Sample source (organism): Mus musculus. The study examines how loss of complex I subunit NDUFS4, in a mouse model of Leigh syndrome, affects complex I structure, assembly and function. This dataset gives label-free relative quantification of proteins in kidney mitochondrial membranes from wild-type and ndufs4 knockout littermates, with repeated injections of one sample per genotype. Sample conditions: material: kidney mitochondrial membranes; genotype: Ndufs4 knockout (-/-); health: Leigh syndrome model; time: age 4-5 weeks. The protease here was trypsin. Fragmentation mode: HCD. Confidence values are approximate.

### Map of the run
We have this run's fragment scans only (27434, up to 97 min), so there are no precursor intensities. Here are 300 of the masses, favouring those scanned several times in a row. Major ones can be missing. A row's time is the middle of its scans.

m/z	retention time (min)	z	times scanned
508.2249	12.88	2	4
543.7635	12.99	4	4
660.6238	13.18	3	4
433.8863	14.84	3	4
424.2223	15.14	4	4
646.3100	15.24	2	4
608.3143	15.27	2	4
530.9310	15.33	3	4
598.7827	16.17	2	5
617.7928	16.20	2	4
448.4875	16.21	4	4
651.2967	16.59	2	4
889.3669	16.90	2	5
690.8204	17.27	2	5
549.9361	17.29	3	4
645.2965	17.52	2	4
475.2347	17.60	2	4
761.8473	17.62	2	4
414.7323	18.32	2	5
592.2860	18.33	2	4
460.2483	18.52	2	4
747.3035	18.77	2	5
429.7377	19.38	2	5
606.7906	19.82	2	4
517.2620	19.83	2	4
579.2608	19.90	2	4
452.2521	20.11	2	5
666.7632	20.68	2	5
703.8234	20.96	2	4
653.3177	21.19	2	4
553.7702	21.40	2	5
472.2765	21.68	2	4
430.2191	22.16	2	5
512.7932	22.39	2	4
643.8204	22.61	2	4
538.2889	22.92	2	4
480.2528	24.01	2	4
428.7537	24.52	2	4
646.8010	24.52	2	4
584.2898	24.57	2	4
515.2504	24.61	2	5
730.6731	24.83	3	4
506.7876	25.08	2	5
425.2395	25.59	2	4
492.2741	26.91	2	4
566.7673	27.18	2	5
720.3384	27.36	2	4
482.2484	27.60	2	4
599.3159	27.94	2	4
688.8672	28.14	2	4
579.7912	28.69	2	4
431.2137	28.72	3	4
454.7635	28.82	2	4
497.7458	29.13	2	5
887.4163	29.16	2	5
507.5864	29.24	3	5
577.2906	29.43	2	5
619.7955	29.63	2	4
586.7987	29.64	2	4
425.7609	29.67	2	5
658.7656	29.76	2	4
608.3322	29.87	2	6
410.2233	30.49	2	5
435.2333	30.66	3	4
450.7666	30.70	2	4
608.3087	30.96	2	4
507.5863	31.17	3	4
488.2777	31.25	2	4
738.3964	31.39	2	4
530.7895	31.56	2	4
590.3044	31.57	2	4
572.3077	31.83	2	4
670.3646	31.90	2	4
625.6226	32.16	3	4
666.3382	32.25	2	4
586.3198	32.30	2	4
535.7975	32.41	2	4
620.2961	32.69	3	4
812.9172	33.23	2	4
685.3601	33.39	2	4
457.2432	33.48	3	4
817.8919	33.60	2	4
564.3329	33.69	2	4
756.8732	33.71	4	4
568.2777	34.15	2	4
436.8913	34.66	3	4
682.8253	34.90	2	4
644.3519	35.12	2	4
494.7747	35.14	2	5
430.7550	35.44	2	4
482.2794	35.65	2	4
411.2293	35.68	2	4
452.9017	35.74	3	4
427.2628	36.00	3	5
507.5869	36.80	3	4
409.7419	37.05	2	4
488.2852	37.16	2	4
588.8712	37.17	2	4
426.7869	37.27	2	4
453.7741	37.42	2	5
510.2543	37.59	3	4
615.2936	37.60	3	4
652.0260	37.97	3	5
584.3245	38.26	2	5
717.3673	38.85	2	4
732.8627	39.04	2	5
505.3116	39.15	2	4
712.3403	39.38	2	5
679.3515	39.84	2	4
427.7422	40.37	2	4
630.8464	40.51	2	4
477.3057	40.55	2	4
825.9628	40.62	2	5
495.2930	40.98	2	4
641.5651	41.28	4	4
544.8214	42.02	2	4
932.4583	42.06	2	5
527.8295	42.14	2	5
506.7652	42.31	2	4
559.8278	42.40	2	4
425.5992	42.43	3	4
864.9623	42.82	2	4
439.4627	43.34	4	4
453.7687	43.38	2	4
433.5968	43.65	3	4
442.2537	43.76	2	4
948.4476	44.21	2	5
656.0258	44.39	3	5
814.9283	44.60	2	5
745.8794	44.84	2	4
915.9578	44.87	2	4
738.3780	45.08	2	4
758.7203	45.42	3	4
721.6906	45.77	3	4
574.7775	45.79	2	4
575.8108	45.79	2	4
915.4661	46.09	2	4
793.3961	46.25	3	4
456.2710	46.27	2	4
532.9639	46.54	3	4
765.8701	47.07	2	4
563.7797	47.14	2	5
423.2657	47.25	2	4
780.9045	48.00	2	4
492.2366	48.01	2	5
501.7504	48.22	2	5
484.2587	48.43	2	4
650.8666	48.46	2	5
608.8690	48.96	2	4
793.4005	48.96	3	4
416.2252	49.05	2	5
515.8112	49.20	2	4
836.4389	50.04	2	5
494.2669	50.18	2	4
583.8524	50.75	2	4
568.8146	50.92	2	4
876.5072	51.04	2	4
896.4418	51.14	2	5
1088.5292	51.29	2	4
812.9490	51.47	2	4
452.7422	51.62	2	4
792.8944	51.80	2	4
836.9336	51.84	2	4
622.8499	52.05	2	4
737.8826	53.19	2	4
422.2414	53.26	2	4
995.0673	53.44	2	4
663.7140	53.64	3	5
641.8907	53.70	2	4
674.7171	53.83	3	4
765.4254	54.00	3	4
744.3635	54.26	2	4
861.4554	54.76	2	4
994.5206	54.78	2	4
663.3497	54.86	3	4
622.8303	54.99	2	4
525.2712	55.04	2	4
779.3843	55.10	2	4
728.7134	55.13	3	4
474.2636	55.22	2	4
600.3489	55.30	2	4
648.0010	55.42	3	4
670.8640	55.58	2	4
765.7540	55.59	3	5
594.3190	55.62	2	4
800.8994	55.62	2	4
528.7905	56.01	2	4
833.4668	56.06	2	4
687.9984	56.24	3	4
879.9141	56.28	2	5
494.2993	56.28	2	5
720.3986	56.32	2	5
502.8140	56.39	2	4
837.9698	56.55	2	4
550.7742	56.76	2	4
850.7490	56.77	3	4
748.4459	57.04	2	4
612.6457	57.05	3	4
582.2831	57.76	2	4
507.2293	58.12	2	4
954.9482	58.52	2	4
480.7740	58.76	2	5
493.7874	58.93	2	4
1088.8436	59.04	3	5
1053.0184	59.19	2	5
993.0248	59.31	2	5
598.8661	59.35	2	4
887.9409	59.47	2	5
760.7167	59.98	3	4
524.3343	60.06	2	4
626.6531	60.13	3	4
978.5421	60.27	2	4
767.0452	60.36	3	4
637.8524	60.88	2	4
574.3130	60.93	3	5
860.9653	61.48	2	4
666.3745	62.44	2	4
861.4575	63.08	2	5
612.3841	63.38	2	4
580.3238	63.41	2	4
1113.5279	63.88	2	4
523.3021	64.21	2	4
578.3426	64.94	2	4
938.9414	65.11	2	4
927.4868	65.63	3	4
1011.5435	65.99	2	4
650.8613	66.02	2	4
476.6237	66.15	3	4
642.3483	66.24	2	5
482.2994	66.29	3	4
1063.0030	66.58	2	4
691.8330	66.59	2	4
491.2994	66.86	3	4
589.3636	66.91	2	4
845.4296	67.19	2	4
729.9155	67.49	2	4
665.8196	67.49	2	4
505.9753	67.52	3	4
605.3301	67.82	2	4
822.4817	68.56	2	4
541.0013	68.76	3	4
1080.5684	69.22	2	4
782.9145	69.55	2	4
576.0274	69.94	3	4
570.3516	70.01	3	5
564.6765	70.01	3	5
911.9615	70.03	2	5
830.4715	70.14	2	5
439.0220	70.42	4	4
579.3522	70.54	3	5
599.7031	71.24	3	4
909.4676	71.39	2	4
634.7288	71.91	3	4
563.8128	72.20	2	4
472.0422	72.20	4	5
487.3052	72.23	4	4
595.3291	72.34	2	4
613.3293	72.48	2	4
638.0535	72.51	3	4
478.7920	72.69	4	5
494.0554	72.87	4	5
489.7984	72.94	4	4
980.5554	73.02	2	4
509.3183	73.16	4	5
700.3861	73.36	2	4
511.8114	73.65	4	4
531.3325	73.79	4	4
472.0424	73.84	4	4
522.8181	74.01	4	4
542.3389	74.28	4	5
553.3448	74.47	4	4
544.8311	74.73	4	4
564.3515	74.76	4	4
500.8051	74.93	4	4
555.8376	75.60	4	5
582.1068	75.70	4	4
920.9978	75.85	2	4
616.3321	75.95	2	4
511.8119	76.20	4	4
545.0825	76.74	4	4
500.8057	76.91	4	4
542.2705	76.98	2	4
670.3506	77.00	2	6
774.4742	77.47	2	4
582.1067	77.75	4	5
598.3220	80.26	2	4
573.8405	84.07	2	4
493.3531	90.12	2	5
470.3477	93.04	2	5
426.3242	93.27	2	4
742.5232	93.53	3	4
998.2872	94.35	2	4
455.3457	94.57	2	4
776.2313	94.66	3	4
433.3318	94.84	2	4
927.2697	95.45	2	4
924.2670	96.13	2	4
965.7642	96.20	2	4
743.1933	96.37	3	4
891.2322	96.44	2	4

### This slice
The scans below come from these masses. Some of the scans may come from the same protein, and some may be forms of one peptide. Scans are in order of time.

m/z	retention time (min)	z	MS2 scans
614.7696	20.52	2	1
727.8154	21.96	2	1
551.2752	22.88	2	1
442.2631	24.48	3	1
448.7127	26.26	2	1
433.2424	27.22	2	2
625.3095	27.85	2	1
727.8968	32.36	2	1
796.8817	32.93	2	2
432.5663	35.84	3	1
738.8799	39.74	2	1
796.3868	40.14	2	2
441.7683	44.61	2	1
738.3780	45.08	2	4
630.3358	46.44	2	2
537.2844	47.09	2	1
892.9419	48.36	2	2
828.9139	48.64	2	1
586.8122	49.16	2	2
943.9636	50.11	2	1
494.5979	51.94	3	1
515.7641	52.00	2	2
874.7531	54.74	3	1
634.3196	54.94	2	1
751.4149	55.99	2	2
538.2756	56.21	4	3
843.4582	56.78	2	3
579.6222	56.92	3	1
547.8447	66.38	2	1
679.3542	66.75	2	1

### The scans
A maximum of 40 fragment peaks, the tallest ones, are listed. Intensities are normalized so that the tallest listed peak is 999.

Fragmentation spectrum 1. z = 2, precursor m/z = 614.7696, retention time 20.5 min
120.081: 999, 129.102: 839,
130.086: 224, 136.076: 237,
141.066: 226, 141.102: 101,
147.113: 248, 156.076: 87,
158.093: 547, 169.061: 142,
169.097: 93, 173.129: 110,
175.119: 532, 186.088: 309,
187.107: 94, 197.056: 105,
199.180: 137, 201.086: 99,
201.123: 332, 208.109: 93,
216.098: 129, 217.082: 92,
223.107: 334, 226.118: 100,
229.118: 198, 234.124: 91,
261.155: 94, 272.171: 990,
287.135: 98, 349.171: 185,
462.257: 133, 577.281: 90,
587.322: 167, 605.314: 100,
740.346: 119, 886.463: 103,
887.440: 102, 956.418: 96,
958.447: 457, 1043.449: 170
Explained peaks:
129.10: y1-H2O
158.09: a2
186.09: b2
147.11: y1
136.08: Imm-Y
130.09: y1-NH3
349.17: y3
1043.45: y9
169.06: b2-NH3
462.26: y4
740.35: y6
956.42: y8
577.28: y5
Peptide candidates:
#1 NASTDYDLSDK (confidence 99%)
From: Large ribosomal subunit protein uL3 (Rpl3, P27659)

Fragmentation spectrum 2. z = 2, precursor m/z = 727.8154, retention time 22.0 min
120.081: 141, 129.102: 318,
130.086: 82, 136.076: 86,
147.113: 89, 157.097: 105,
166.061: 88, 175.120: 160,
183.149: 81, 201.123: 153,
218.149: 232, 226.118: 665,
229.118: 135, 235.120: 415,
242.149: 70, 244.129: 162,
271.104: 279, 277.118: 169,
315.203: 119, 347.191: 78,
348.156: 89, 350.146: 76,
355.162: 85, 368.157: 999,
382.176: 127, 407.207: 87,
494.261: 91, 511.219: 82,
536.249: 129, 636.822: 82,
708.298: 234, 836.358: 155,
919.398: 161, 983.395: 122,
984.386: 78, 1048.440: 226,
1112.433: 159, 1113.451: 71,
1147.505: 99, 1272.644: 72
Explained peaks:
226.12: b3-H2O
708.30: y6
1048.44: y9-CH4SO
244.13: b3
919.40: y8-CH4SO
175.12: y1
1112.43: y9
836.36: y7
536.25: y4
983.40: y8
1147.51: y10-CH4SO
407.21: y3
Peptide candidates:
#1 GSVVEM[Oxidation]QGDEMTR (confidence 99%)
From: Isocitrate dehydrogenase [NADP] cytoplasmic (Idh1, O88844)

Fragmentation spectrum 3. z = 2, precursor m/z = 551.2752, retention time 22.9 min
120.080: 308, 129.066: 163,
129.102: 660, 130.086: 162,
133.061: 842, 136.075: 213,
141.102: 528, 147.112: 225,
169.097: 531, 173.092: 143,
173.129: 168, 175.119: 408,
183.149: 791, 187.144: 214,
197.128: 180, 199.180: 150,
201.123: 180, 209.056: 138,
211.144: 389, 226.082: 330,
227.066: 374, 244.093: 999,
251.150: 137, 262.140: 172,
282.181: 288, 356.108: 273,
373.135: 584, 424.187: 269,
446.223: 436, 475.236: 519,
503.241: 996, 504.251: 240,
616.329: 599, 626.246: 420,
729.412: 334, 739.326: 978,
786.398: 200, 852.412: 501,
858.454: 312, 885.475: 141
Explained peaks:
244.09: b2
503.24: y5
129.10: y1-H2O
616.33: y6
373.14: b3
446.22: y4
227.07: b2-NH3
729.41: y7
226.08: b2-H2O
858.45: y8
356.11: b3-NH3
147.11: y1
262.14: y2
130.09: y1-NH3
Peptide candidates:
#1 DQELLGPSDK (confidence 99%)
From: MICOS complex subunit MIC13 (Micos13, Q8R404)

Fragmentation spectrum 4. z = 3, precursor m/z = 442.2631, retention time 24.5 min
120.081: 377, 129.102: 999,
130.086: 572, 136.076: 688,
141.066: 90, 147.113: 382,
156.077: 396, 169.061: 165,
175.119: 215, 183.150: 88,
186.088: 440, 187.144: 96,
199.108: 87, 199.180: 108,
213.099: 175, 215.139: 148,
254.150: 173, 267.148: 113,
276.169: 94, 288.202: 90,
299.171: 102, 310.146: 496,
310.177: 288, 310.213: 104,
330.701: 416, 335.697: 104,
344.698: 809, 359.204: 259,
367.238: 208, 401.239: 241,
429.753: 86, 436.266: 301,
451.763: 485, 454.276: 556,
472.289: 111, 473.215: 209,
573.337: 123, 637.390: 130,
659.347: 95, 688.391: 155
Explained peaks:
129.10: y1-H2O
344.70: b6 2+
136.08: Imm-Y
130.09: y1-NH3
454.28: b4
451.76: b8 2+
147.11: y1
310.18: y2
401.24: b7 2+
175.12: b3-H2O 2+
688.39: b6
215.14: int(LT)
637.39: y5
335.70: b6-H2O 2+
187.14: int(LT-CO)
276.17: b5 2+
Peptide candidates:
#1 RPLSPHLTIYK (confidence 99%)
From: Succinate dehydrogenase cytochrome b560 subunit, mitochondrial (Sdhc, Q9CZB0)

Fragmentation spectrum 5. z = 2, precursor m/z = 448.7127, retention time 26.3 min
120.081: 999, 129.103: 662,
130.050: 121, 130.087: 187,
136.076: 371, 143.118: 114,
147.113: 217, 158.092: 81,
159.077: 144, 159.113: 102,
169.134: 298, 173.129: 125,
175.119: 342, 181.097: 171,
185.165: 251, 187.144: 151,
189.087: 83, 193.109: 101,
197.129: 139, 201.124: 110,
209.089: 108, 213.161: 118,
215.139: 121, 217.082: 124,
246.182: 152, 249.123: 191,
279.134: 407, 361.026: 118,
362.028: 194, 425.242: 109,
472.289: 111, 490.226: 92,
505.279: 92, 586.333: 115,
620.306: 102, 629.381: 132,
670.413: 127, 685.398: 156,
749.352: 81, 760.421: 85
Explained peaks:
120.08: Imm-F
129.10: y1-H2O
147.11: y1
249.12: a2
130.09: y1-NH3
620.31: y5
505.28: y4
749.35: y6
Peptide candidates:
#1 FEDMNLK (confidence 85%)
From: Peroxisomal bifunctional enzyme (Ehhadh, Q9DBM2)

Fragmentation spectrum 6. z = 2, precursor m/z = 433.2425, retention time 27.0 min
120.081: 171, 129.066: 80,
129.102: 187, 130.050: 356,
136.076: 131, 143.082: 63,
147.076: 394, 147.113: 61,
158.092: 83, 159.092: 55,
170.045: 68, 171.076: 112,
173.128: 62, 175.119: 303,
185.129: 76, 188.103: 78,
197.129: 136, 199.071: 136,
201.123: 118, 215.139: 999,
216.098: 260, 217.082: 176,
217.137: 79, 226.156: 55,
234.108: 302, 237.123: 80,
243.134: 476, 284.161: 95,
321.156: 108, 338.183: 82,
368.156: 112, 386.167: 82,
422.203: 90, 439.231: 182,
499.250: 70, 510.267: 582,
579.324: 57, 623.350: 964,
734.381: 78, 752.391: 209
Explained peaks:
215.14: a2
623.35: y5
510.27: y4
243.13: b2
175.12: y1
752.39: y6
439.23: y3
136.08: Imm-Y
321.16: y2-NH3
422.20: y3-NH3
158.09: y1-NH3
338.18: y2
734.38: y6-H2O
185.13: int(IA)
Peptide candidates:
#1 LEIATYR (confidence 75%)
#2 IEIATYR (confidence 20%)
I/L variants: identical fragment masses.
From: Keratin, type II cytoskeletal 1 (KRT1, P04264, Homo sapiens) (or a close relative), a common contaminant

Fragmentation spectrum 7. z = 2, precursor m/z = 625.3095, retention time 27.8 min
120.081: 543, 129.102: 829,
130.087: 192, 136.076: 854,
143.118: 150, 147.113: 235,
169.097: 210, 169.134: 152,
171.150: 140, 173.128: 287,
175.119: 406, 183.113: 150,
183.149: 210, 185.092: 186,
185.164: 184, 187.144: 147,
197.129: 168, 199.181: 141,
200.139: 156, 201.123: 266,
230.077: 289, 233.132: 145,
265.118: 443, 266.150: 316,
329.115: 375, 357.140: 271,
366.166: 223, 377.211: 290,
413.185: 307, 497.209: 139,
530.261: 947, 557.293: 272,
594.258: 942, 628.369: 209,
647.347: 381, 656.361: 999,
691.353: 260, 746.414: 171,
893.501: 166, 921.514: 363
Explained peaks:
656.36: b6
530.26: y5-CH4SO
594.26: y5
136.08: Imm-Y
265.12: y2-CH4SO
329.12: y2
266.15: int(PPA)
413.19: int(PPAM[Oxidation])
377.21: b7 2+
557.29: b5
628.37: a6
200.14: b2
183.11: b2-NH3
497.21: y4
Peptide candidates:
#1 KAEEVVPPAM[Oxidation]Y (confidence 99%)
From: MICOS complex subunit MIC13 (Micos13, Q8R404)

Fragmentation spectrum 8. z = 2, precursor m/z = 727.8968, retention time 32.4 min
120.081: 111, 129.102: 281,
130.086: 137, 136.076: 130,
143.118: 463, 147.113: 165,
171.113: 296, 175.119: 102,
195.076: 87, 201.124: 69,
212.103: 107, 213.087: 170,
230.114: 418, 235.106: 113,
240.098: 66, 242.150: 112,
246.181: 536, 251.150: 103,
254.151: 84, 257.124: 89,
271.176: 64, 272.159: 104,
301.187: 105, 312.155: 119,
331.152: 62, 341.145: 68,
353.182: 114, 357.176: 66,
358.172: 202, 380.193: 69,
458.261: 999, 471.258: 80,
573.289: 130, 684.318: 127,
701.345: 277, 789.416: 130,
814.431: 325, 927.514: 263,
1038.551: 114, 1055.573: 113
Explained peaks:
458.26: y4
246.18: y2
143.12: a2
230.11: int(TQ)
814.43: y7
171.11: b2
129.10: y1-H2O
701.35: y6
927.51: y8
358.17: int(TQQ)
213.09: int(DP)
147.11: y1
130.09: y1-NH3
573.29: y5
684.32: y6-NH3
312.16: int(PDV)
1038.55: y9-NH3
1055.57: y9
242.15: int(QL)
212.10: int(TQ-H2O)
272.16: b3
257.12: int(QQ)
254.15: b3-H2O
471.26: int(TQQL)
201.12: int(VT)
341.15: int(QDP)
357.18: int(IQD)
Peptide candidates:
#1 AVTQQLIQDPDVK (confidence 99%)
From: Arylacetamide deacetylase (Aadac, Q99PG0)

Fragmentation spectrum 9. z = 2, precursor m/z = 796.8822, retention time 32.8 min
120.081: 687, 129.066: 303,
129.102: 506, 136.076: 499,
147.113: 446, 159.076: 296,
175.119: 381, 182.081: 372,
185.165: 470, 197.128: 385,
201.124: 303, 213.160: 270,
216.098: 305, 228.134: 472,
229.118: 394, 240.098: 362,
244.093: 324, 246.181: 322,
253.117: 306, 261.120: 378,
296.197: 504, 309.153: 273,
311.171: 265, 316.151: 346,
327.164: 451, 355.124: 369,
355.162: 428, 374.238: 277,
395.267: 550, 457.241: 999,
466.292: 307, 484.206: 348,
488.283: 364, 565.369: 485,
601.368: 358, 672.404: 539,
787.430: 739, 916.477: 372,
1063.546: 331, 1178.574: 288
Explained peaks:
787.43: y7
120.08: Imm-F
672.40: y6
129.10: y1-H2O
147.11: y1
916.48: y8
488.28: y4
601.37: y5
1063.55: y9
246.18: y2
159.08: b2
1178.57: y10
374.24: y3
Peptide candidates:
#1 ASQQDFEN[Deamidated]ALNQVK (confidence 99%)
From: Enoyl-CoA delta isomerase 2 (Eci2, Q9WUR2)

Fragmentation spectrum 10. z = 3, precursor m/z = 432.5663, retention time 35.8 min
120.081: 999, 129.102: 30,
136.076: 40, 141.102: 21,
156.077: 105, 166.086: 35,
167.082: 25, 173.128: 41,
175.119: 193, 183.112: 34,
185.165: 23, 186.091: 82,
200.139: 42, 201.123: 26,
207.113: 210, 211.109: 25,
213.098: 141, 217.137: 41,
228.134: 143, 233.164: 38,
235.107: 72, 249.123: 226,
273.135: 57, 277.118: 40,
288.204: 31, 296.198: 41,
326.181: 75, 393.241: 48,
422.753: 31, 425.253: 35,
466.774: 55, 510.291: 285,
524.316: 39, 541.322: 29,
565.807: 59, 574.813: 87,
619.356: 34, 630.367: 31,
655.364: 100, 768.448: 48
Explained peaks:
120.08: Imm-F
510.29: y8 2+
249.12: a2
207.11: int(SF-CO)
175.12: y1
228.13: int(IN)
655.36: y5-NH3
574.81: y9 2+
235.11: int(SF)
565.81: y9-H2O 2+
466.77: y7 2+
393.24: y6 2+
768.45: y6-NH3
200.14: int(IN-CO)
277.12: b2
541.32: y4-NH3
Peptide candidates:
#1 FESFINNLRR (confidence 99%)
From: Keratin, type II cytoskeletal 1 (KRT1, P04264, Homo sapiens) (or a close relative), a common contaminant

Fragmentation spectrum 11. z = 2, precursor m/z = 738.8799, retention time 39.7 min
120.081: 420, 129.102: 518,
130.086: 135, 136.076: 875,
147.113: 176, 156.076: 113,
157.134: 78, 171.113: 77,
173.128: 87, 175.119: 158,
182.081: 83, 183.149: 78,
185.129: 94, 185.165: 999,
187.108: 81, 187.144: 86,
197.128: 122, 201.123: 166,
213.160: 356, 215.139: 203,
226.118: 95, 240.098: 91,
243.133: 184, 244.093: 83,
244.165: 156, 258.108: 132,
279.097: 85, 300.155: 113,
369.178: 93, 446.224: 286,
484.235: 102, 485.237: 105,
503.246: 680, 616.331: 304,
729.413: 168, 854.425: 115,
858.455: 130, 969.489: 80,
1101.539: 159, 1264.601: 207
Relative to scan 3, the neutral mass is about 375.21 Da heavier. Shared peaks include that scan's y1, y4, y5, y6, y7 and y8.
Explained peaks:
185.17: a2
136.08: Imm-Y
503.25: y5
129.10: y1-H2O
213.16: b2
616.33: y6
446.22: y4
1264.60: y11
215.14: int(EL-CO)
243.13: int(EL)
147.11: y1
729.41: y7
1101.54: y10
130.09: y1-NH3
258.11: int(QE)
858.46: y8
300.16: y6-NH3 2+
485.24: y5-H2O
240.10: int(QE-H2O)
279.10: int(YD)
244.09: int(DQ)
969.49: y9-NH3
171.11: int(LG)
Peptide candidates:
#1 LVYDQELLGPSDK (confidence 99%)
From: MICOS complex subunit MIC13 (Micos13, Q8R404)

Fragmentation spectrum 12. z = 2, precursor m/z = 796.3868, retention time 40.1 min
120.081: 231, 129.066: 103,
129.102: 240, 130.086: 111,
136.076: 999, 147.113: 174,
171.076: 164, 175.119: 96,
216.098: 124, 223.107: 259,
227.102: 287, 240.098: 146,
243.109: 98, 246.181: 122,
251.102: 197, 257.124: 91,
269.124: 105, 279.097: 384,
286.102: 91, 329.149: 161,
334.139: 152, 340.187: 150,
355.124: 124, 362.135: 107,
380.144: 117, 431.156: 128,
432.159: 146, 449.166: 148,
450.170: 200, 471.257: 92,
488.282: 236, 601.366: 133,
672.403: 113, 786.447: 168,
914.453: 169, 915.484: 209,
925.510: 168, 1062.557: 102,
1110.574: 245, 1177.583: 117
Compared with scan 9, this peptide measures about 0.99 Da lighter. The peaks in common include that scan's y1, y2, y4, y5 and y6. Shifted by that mass: that scan's y7 to 786.45, y8 to 915.48, y9 to 1062.56, y10 to 1177.58.
Explained peaks:
129.10: y1-H2O
488.28: y4
120.08: Imm-F
915.48: y8
147.11: y1
786.45: y7
601.37: y5
246.18: y2
1177.58: y10
672.40: y6
130.09: y1-NH3
269.12: b3-H2O
1062.56: y9
471.26: y4-NH3
Peptide candidates:
#1 ASQQDFENALNQVK (confidence 99%)
From: Enoyl-CoA delta isomerase 2 (Eci2, Q9WUR2)

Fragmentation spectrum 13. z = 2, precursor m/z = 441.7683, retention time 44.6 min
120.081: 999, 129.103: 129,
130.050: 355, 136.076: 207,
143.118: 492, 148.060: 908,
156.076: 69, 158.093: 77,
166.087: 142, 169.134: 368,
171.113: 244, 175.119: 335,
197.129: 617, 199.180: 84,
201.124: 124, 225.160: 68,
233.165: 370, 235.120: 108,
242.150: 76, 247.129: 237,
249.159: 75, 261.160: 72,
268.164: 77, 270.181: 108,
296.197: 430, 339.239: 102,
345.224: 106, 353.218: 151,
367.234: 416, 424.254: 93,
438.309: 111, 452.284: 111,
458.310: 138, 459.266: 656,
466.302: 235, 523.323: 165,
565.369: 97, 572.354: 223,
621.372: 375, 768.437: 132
Explained peaks:
148.06: y1
296.20: int(PVV)
367.23: b4
130.05: y1-H2O
247.13: y2
466.30: b5
129.10: a2
438.31: a5
270.18: b3
339.24: a4
565.37: b6
268.16: int(GIP)
Peptide candidates:
#1 VGIPVVAVE (confidence 99%)
From: Peroxisomal bifunctional enzyme (Ehhadh, Q9DBM2)

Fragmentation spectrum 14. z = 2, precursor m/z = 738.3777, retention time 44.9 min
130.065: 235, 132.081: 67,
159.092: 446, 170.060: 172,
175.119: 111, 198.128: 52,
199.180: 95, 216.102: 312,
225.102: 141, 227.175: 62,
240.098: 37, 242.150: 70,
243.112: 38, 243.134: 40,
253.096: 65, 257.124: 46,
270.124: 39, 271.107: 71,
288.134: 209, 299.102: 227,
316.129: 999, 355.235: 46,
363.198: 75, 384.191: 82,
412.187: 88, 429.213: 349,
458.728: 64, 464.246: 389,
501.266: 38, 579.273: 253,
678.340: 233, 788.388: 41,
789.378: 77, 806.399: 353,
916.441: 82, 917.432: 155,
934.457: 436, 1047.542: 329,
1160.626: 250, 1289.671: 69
Explained peaks:
316.13: b2
159.09: Imm-W
934.46: y8
464.25: y4
806.40: y7
429.21: b3
1047.54: y9
579.27: y5
1160.63: y10
678.34: y6
288.13: a2
917.43: y8-NH3
175.12: y1
199.18: int(LL-CO)
916.44: y8-H2O
789.38: y7-NH3
363.20: y3
242.15: int(LQ)
1289.67: y11
458.73: y8-H2O 2+
227.18: int(LL)
257.12: int(QQ)
355.24: int(LLQ)
788.39: y7-H2O
243.13: int(EL)
Peptide candidates:
#1 WELLQQVDTSTR (confidence 99%)
From: Keratin, type II cytoskeletal 1 (KRT1, P04264, Homo sapiens) (or a close relative), a common contaminant

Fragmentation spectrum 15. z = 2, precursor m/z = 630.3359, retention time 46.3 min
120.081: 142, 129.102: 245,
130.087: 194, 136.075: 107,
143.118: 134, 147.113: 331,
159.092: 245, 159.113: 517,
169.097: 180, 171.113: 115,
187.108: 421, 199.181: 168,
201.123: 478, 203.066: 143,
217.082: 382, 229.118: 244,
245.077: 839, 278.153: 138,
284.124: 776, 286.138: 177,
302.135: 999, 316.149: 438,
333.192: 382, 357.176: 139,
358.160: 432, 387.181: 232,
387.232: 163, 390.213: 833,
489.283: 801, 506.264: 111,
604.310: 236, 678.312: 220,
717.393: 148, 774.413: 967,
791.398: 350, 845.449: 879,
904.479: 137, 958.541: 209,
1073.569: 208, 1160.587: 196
Explained peaks:
302.14: b3
774.41: y7
845.45: y8
390.21: y3
489.28: y4
284.12: b3-H2O
159.11: a2
201.12: int(DL-CO)
316.15: int(SDL)
187.11: b2
333.19: y2
147.11: y1
129.10: y1-H2O
159.09: Imm-W
229.12: int(DL)
604.31: y5
958.54: y9
1073.57: y10
1160.59: y11
130.09: y1-NH3
169.10: b2-H2O
286.14: int(GLD)
717.39: y6
203.07: int(SD)
357.18: int(DLAG)
143.12: int(GL-CO)
171.11: int(GL)
Peptide candidates:
#1 VSDLAGLDVGWK (confidence 99%)
From: Peroxisomal bifunctional enzyme (Ehhadh, Q9DBM2)

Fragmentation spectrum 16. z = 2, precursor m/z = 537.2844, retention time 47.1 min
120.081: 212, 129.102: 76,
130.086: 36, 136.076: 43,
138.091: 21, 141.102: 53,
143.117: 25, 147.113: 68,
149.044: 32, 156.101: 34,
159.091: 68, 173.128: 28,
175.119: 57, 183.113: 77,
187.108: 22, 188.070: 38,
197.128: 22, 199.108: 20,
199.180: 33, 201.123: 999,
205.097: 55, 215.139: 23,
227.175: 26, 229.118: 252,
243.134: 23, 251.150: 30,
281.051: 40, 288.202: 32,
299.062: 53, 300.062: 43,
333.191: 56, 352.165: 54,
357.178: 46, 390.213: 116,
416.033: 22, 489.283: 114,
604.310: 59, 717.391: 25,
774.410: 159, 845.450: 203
Relative to scan 15, this peptide measures about 186.10 Da lighter. The peaks in common include that scan's y1, y2, y3, y4, y5, y6, y7 and y8.
Explained peaks:
201.12: a2
229.12: b2
845.45: y8
774.41: y7
390.21: y3
489.28: y4
129.10: y1-H2O
159.09: Imm-W
147.11: y1
604.31: y5
333.19: y2
357.18: b4
130.09: y1-NH3
717.39: y6
Peptide candidates:
#1 DLAGLDVGWK (confidence 99%)
From: Peroxisomal bifunctional enzyme (Ehhadh, Q9DBM2)

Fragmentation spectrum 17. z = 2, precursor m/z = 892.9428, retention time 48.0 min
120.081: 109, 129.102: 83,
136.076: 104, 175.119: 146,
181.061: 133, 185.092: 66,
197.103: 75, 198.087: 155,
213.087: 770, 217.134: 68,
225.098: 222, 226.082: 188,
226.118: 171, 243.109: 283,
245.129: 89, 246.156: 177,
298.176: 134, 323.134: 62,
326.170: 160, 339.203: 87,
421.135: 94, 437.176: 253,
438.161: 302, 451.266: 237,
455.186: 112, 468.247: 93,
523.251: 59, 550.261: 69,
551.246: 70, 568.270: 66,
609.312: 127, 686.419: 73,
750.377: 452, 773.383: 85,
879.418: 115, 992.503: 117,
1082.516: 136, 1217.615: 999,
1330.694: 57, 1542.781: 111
Explained peaks:
1217.62: y10
213.09: int(PD)
750.38: y6
438.16: b4-NH3
243.11: b2
437.18: b4-H2O
451.27: y3
225.10: b2-H2O
226.08: b2-NH3
226.12: int(PQ)
326.17: int(PDI)
175.12: y1
609.31: y10 2+
992.50: y8
879.42: y7
455.19: b4
1542.78: y13
136.08: Imm-Y
468.25: int(PQLE)
339.20: int(IPQ)
551.25: b5-NH3
550.26: b5-H2O
568.27: b5
185.09: int(PS)
323.13: b3-NH3
1330.69: y11
Peptide candidates:
#1 QNPDIPQLEPSDYLR (confidence 99%)
From: Peroxisomal bifunctional enzyme (Ehhadh, Q9DBM2)

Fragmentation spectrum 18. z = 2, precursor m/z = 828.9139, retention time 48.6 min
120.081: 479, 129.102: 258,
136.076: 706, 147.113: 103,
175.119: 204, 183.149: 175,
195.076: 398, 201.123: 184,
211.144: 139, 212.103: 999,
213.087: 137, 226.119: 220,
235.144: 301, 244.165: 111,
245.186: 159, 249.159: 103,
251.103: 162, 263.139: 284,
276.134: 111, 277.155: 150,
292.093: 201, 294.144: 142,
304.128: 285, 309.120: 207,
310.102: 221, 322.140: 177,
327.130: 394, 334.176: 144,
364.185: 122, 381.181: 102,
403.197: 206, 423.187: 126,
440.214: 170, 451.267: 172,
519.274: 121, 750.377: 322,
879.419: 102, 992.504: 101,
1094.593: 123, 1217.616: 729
Relative to scan 17, this peptide measures about 128.06 Da lighter. Shared peaks include that scan's y1, y3, y6, y7, y8 and y10. Shifted by that mass: scan 17's b4 to 327.13 (b3 here), b5 to 440.21 (b4 here).
Explained peaks:
212.10: b2
1217.62: y10
136.08: Imm-Y
195.08: b2-NH3
327.13: b3
750.38: y6
310.10: b3-NH3
226.12: int(PQ)
309.12: b3-H2O
175.12: y1
183.15: int(IP-CO)
451.27: y3
440.21: b4
277.16: int(YL)
211.14: int(IP)
213.09: int(PD)
423.19: b4-NH3
249.16: int(YL-CO)
879.42: y7
992.50: y8
Peptide candidates:
#1 NPDIPQLEPSDYLR (confidence 99%)
From: Peroxisomal bifunctional enzyme (Ehhadh, Q9DBM2)

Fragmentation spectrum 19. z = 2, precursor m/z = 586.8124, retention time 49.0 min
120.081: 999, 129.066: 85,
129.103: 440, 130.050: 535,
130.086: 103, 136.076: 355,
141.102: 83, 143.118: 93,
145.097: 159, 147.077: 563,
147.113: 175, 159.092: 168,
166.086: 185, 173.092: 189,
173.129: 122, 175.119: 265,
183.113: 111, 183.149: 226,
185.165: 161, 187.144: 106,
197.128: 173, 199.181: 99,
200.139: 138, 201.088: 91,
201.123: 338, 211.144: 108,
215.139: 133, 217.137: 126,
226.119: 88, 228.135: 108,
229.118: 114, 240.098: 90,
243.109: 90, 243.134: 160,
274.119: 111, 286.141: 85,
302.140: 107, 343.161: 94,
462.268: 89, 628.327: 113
Explained peaks:
147.08: y1
130.05: y1-NH3
243.13: y2-NH3
628.33: b6
286.14: b3
129.07: y1-H2O
Peptide candidates:
#1 DGLKDVVDALQ (confidence 50%)
From: Acyl-coenzyme A thioesterase 1 (Acot1, O55137), if the peptide is right

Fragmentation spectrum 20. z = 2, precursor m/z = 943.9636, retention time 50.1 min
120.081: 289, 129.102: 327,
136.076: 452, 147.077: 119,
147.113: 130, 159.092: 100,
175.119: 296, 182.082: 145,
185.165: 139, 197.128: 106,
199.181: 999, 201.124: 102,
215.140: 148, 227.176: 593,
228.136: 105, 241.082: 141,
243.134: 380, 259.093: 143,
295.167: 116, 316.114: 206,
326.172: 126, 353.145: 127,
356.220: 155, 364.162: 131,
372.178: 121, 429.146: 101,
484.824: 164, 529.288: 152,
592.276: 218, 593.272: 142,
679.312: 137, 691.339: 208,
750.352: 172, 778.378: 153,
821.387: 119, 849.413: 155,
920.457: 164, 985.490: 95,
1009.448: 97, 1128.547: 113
Explained peaks:
199.18: a2
227.18: b2
136.08: Imm-Y
592.28: int(PEHID)
691.34: int(PEHIDV)
316.11: int(EEG)
356.22: b3
182.08: y1
364.16: int(PEH)
372.18: int(LEE)
295.17: y2
985.49: y8
Peptide candidates:
#1 ILEEGMAASPEHIDVIY (confidence 75%)
From: Peroxisomal bifunctional enzyme (Ehhadh, Q9DBM2), if the peptide is right

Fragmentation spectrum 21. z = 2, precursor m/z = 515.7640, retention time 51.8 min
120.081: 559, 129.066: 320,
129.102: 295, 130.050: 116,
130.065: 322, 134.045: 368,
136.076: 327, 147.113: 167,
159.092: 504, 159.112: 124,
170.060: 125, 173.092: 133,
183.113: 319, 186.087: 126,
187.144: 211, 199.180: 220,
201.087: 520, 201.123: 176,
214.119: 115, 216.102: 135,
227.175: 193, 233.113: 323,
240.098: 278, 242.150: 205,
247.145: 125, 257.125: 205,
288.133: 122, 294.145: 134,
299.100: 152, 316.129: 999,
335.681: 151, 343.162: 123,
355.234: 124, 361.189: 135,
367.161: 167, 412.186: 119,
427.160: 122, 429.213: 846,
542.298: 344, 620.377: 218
Compared with scan 14, the neutral mass is about 445.23 Da lighter. The peaks in common include that scan's b2 and b3. Moved by the same mass: scan 14's y5 to 134.05 (y1 here), y6 to 233.11 (y2 here).
Explained peaks:
316.13: b2
429.21: b3
159.09: Imm-W
134.05: y1
542.30: b4
233.11: y2
355.23: int(LLQ)
343.16: y3-H2O
288.13: a2
Peptide candidates:
#1 WELLQQVD (confidence 98%)
From: Keratin, type II cytoskeletal 1 (KRT1, P04264, Homo sapiens) (or a close relative), a common contaminant

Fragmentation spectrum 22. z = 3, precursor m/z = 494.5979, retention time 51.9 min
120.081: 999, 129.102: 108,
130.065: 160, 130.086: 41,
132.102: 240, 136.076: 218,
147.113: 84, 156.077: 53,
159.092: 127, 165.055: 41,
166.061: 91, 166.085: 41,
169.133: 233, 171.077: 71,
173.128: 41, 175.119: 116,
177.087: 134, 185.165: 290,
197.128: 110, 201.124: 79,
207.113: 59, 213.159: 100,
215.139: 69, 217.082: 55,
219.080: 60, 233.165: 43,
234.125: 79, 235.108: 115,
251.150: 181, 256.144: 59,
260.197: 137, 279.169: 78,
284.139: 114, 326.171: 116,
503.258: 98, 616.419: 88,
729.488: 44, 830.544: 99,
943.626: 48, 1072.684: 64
Explained peaks:
120.08: Imm-F
132.10: y1
251.15: b2
159.09: Imm-W
279.17: y2
Peptide candidates:
#1 IHKPDPWLSEFL (confidence 60%)
From: Peroxisomal bifunctional enzyme (Ehhadh, Q9DBM2), if the peptide is right

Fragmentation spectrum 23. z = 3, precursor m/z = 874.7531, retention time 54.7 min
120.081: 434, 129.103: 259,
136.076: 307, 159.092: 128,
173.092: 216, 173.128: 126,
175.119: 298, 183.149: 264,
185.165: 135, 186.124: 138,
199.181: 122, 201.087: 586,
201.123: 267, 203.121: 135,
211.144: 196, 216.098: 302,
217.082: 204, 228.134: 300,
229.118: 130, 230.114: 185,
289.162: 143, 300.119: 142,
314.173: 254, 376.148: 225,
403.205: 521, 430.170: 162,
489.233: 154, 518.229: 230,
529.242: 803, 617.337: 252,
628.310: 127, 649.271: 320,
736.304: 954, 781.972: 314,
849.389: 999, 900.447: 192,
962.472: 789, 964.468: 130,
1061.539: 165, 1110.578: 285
Explained peaks:
849.39: y7
736.30: y6
962.47: y8
201.09: b2
403.21: y3
649.27: y5
216.10: int(SQ)
175.12: y1
201.12: int(LS)
314.17: b3
518.23: y4
173.09: a2
217.08: int(SE)
230.11: int(QT)
1061.54: y9
289.16: y2
173.13: int(LS-CO)
Peptide candidates:
#1 AELSQMQTQISETNVILSMDNNR (confidence 99%)
From: Keratin, type II cytoskeletal 1 (KRT1, P04264, Homo sapiens) (or a close relative), a common contaminant

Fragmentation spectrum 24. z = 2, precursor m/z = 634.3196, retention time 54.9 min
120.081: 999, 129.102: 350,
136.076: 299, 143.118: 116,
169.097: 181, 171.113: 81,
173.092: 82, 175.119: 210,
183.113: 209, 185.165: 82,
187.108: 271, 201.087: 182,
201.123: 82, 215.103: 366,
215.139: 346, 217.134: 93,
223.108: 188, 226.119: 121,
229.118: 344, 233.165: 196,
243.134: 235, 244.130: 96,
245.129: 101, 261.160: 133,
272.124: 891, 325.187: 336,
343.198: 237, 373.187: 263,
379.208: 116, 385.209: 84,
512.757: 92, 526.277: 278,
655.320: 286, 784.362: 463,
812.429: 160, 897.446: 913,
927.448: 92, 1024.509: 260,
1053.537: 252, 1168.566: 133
Explained peaks:
120.08: Imm-F
897.45: y7
272.12: b3
784.36: y6
215.10: b2
215.14: int(LE-CO)
655.32: y5
526.28: y4
187.11: a2
1053.54: y9
243.13: int(LE)
175.12: y1
1168.57: y10
379.21: y3
244.13: a3
385.21: int(DGVL)
Peptide candidates:
#1 VDGVLEEFGFR (confidence 99%)
From: Peroxisomal bifunctional enzyme (Ehhadh, Q9DBM2)

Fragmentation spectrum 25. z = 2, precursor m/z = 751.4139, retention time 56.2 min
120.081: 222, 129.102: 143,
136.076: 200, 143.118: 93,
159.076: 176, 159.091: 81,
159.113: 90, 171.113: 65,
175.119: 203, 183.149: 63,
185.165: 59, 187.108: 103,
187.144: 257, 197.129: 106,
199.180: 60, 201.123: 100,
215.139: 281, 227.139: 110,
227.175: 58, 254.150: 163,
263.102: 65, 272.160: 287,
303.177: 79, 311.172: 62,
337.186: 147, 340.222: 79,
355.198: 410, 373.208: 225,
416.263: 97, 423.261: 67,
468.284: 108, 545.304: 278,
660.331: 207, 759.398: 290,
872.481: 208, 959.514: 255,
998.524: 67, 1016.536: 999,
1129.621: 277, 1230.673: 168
Explained peaks:
1016.54: y9
355.20: b4-H2O
759.40: y6
272.16: b3
215.14: int(LT)
545.30: y4
1129.62: y10
187.14: int(LT-CO)
959.51: y8
373.21: b4
872.48: y7
660.33: y5
175.12: y1
159.08: b2
1230.67: y11
254.15: b3-H2O
468.28: b5-H2O
197.13: int(LT-H2O)
201.12: int(SL)
416.26: y3
143.12: int(GL-CO)
303.18: y2
998.52: y9-H2O
171.11: int(GL)
Peptide candidates:
#1 TGLTLGSLVDEIQR (confidence 99%)
From: Peroxisomal bifunctional enzyme (Ehhadh, Q9DBM2)

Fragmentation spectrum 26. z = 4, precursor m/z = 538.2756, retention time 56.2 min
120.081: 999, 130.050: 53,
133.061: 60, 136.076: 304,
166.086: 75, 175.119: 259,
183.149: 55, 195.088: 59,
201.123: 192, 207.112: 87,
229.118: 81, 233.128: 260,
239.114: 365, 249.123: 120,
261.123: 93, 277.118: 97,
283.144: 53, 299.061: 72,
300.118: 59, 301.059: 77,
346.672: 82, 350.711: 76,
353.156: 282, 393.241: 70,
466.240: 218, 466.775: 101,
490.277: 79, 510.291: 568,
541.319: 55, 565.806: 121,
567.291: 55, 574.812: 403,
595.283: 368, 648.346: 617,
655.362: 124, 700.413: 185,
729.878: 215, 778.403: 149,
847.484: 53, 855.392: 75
Compared with scan 10, the neutral mass is about 854.40 Da heavier. Shared peaks include that scan's y1, y6 2+, y7 2+, y8 2+ and y9 2+.
Explained peaks:
120.08: Imm-F
648.35: y10 2+
510.29: y8 2+
574.81: y9 2+
595.28: b5
239.11: b2
136.08: Imm-Y
353.16: b3
233.13: int(PY-CO)
175.12: y1
466.24: b4
729.88: y11 2+
778.40: y12 2+
655.36: y5-NH3
565.81: y9-H2O 2+
249.12: int(FE-CO)
466.78: y7 2+
277.12: int(FE)
261.12: int(PY)
346.67: b6 2+
855.39: b7
393.24: y6 2+
567.29: a5
541.32: y4-NH3
Peptide candidates:
#1 THNLEPYFESFINNLRR (confidence 99%)
From: Keratin, type II cytoskeletal 1 (KRT1, P04264, Homo sapiens) (or a close relative), a common contaminant

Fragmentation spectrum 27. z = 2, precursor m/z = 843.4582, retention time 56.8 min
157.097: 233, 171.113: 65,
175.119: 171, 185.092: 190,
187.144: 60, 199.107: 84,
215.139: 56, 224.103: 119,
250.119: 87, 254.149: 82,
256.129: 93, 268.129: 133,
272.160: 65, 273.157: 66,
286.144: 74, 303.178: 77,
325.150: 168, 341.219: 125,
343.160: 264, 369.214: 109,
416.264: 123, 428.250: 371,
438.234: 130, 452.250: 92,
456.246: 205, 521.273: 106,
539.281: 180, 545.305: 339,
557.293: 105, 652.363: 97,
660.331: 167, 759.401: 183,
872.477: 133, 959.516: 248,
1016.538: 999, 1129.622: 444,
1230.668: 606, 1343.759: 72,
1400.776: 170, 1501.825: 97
Against scan 25, this peptide measures about 184.09 Da heavier. The peaks in common include scan 25's y4, y5, y6, y7, y8, y9, y10 and y11. Shifted by that mass: that scan's b2 to 343.16 (b4 here), b3 to 456.25 (b5 here), b4 to 557.29 (b6 here).
Explained peaks:
1016.54: y9
1230.67: y11
1129.62: y10
428.25: a5
545.31: y4
343.16: b4
959.52: y8
157.10: a2
456.25: b5
185.09: b2
759.40: y6
539.28: b6-H2O
175.12: y1
1400.78: y13
325.15: b4-H2O
660.33: y5
872.48: y7
268.13: b3-H2O
438.23: b5-H2O
416.26: y3
369.21: int(PTGL)
557.29: b6
652.36: b7-H2O
1501.83: y14
256.13: int(PTG)
199.11: int(PT)
254.15: int(TGL-H2O)
303.18: y2
1343.76: y12
171.11: int(GL)
272.16: int(TGL)
187.14: int(LT-CO)
215.14: int(LT)
Peptide candidates:
#1 SPTGLTLGSLVDEIQR (confidence 99%)
From: Peroxisomal bifunctional enzyme (Ehhadh, Q9DBM2)

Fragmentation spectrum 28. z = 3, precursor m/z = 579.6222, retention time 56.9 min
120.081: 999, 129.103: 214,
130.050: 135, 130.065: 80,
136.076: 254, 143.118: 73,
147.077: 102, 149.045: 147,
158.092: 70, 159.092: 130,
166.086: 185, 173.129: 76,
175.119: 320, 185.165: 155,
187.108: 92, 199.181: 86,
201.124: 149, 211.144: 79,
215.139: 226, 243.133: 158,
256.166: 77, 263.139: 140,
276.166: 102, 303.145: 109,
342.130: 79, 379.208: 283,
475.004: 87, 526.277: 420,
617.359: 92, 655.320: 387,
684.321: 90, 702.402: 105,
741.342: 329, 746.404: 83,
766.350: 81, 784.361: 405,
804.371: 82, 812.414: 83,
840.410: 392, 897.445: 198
Compared with scan 24, this peptide measures about 469.22 Da heavier. Recurring here: that scan's y1, y3, y4, y5, y6 and y7. Shifted by that mass: scan 24's b2 to 684.32 (b6 here), b3 to 741.34 (b7 here).
Explained peaks:
120.08: Imm-F
526.28: y4
784.36: y6
840.41: b8
655.32: y5
741.34: b7
175.12: y1
379.21: y3
215.14: int(LE-CO)
897.45: y7
243.13: int(LE)
684.32: b6
812.41: a8
766.35: y6-H2O
342.13: int(PED)
158.09: y1-NH3
Peptide candidates:
#1 KPEDVDGVLEEFGFR (confidence 99%)
From: Peroxisomal bifunctional enzyme (Ehhadh, Q9DBM2)

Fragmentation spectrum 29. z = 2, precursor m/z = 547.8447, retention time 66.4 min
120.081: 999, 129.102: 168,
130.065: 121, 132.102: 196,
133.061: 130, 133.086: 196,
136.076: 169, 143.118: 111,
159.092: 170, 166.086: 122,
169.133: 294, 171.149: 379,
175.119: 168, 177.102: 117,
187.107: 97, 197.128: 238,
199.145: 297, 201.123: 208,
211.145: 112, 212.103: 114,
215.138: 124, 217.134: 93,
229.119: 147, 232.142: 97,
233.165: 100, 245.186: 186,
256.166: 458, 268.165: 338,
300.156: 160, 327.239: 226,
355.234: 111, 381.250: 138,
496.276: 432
Explained peaks:
256.17: b3
496.28: int(PVALD)
171.15: a2
268.17: int(PVA)
199.15: b2
327.24: a4
132.10: y1
245.19: y2
300.16: int(ALD)
381.25: int(PVAL)
355.23: b4
Peptide candidates:
#1 VVGVPVALDLI (confidence 99%)
From: Peroxisomal bifunctional enzyme (Ehhadh, Q9DBM2)

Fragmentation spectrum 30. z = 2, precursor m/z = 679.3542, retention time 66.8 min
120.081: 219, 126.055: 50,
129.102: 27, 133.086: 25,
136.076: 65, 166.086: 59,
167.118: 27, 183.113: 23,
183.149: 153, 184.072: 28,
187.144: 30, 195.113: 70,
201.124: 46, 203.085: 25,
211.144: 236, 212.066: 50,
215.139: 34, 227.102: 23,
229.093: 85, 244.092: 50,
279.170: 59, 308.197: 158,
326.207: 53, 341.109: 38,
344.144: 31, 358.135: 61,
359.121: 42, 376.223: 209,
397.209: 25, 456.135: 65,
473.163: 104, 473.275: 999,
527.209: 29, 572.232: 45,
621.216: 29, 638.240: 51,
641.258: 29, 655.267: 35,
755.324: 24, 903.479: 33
Explained peaks:
473.28: y4
211.14: int(IP)
120.08: Imm-F
376.22: y3
308.20: int(IPP)
183.15: int(IP-CO)
473.16: b4
229.09: b2
195.11: int(PP)
456.14: b4-NH3
358.14: b3
279.17: y2
166.09: y1
212.07: b2-NH3
244.09: int(NE)
201.12: int(SI)
572.23: b5
359.12: int(NED)
341.11: b3-NH3
344.14: int(EDV)
641.26: b6-H2O
167.12: int(PP-CO)
755.32: b7-NH3
183.11: int(SI-H2O)
Peptide candidates:
#1 NNEDVSIIPPLF (confidence 99%)
From: Translocon-associated protein subunit delta (Ssr4, Q62186)

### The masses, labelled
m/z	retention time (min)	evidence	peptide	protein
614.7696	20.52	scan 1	NASTDYDLSDK	Rpl3
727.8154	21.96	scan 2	GSVVEM[Oxidation]QGDEMTR	Idh1
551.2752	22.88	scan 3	DQELLGPSDK	Micos13
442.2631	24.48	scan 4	RPLSPHLTIYK	Sdhc
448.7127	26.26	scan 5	FEDMNLK	Ehhadh
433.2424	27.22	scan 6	LEIATYR (I or L uncertain)	KRT1 of Homo sapiens (or a close relative), a contaminant
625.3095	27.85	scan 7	KAEEVVPPAM[Oxidation]Y	Micos13
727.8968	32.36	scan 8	AVTQQLIQDPDVK	Aadac
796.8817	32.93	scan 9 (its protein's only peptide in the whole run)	ASQQDFEN[Deamidated]ALNQVK	Eci2 (rests on one peptide)
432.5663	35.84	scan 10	FESFINNLRR	KRT1 of Homo sapiens (or a close relative), a contaminant
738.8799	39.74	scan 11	LVYDQELLGPSDK	Micos13
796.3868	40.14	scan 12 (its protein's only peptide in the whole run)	ASQQDFENALNQVK	Eci2 (rests on one peptide)
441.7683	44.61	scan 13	VGIPVVAVE	Ehhadh
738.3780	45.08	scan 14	WELLQQVDTSTR	KRT1 of Homo sapiens (or a close relative), a contaminant
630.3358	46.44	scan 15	VSDLAGLDVGWK	Ehhadh
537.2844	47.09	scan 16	DLAGLDVGWK	Ehhadh
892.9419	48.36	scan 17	QNPDIPQLEPSDYLR	Ehhadh
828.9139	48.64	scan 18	NPDIPQLEPSDYLR	Ehhadh
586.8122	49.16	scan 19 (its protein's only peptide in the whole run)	DGLKDVVDALQ (uncertain)	Acot1, if the peptide is right (rests on one peptide)
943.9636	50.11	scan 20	ILEEGMAASPEHIDVIY (uncertain)	Ehhadh, if the peptide is right
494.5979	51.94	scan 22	IHKPDPWLSEFL (uncertain)	Ehhadh, if the peptide is right
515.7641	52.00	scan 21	WELLQQVD	KRT1 of Homo sapiens (or a close relative), a contaminant
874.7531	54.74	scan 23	AELSQMQTQISETNVILSMDNNR	KRT1 of Homo sapiens (or a close relative), a contaminant
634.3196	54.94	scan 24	VDGVLEEFGFR	Ehhadh
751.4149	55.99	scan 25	TGLTLGSLVDEIQR	Ehhadh
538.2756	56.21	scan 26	THNLEPYFESFINNLRR	KRT1 of Homo sapiens (or a close relative), a contaminant
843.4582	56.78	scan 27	SPTGLTLGSLVDEIQR	Ehhadh
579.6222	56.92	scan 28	KPEDVDGVLEEFGFR	Ehhadh
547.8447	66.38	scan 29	VVGVPVALDLI	Ehhadh
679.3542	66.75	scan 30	NNEDVSIIPPLF	Ssr4

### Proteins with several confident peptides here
- Scans 3, 7 and 11: 3 peptides of MICOS complex subunit MIC13 (Micos13, Q8R404). These scans cover residues 24-36 and 43-53 of its 119 residues.
- Scans 5, 13, 15, 16, 17, 18, 24, 25, 27, 28 and 29: 11 peptides of Peroxisomal bifunctional enzyme (Ehhadh, Q9DBM2). These scans cover residues 68-83, 140-150, 317-325, 378-384, 496-510, 516-527 and 680-694 of its 718 residues. Scans 20 and 22 may belong here too.
- Scans 6, 10, 14, 21, 23 and 26: 6 peptides of Keratin, type II cytoskeletal 1 (KRT1, P04264, Homo sapiens), a common contaminant. These scans cover residues 212-240, 321-343 and 477-483 of its 644 residues. 1 of the peptides could also come from a close relative.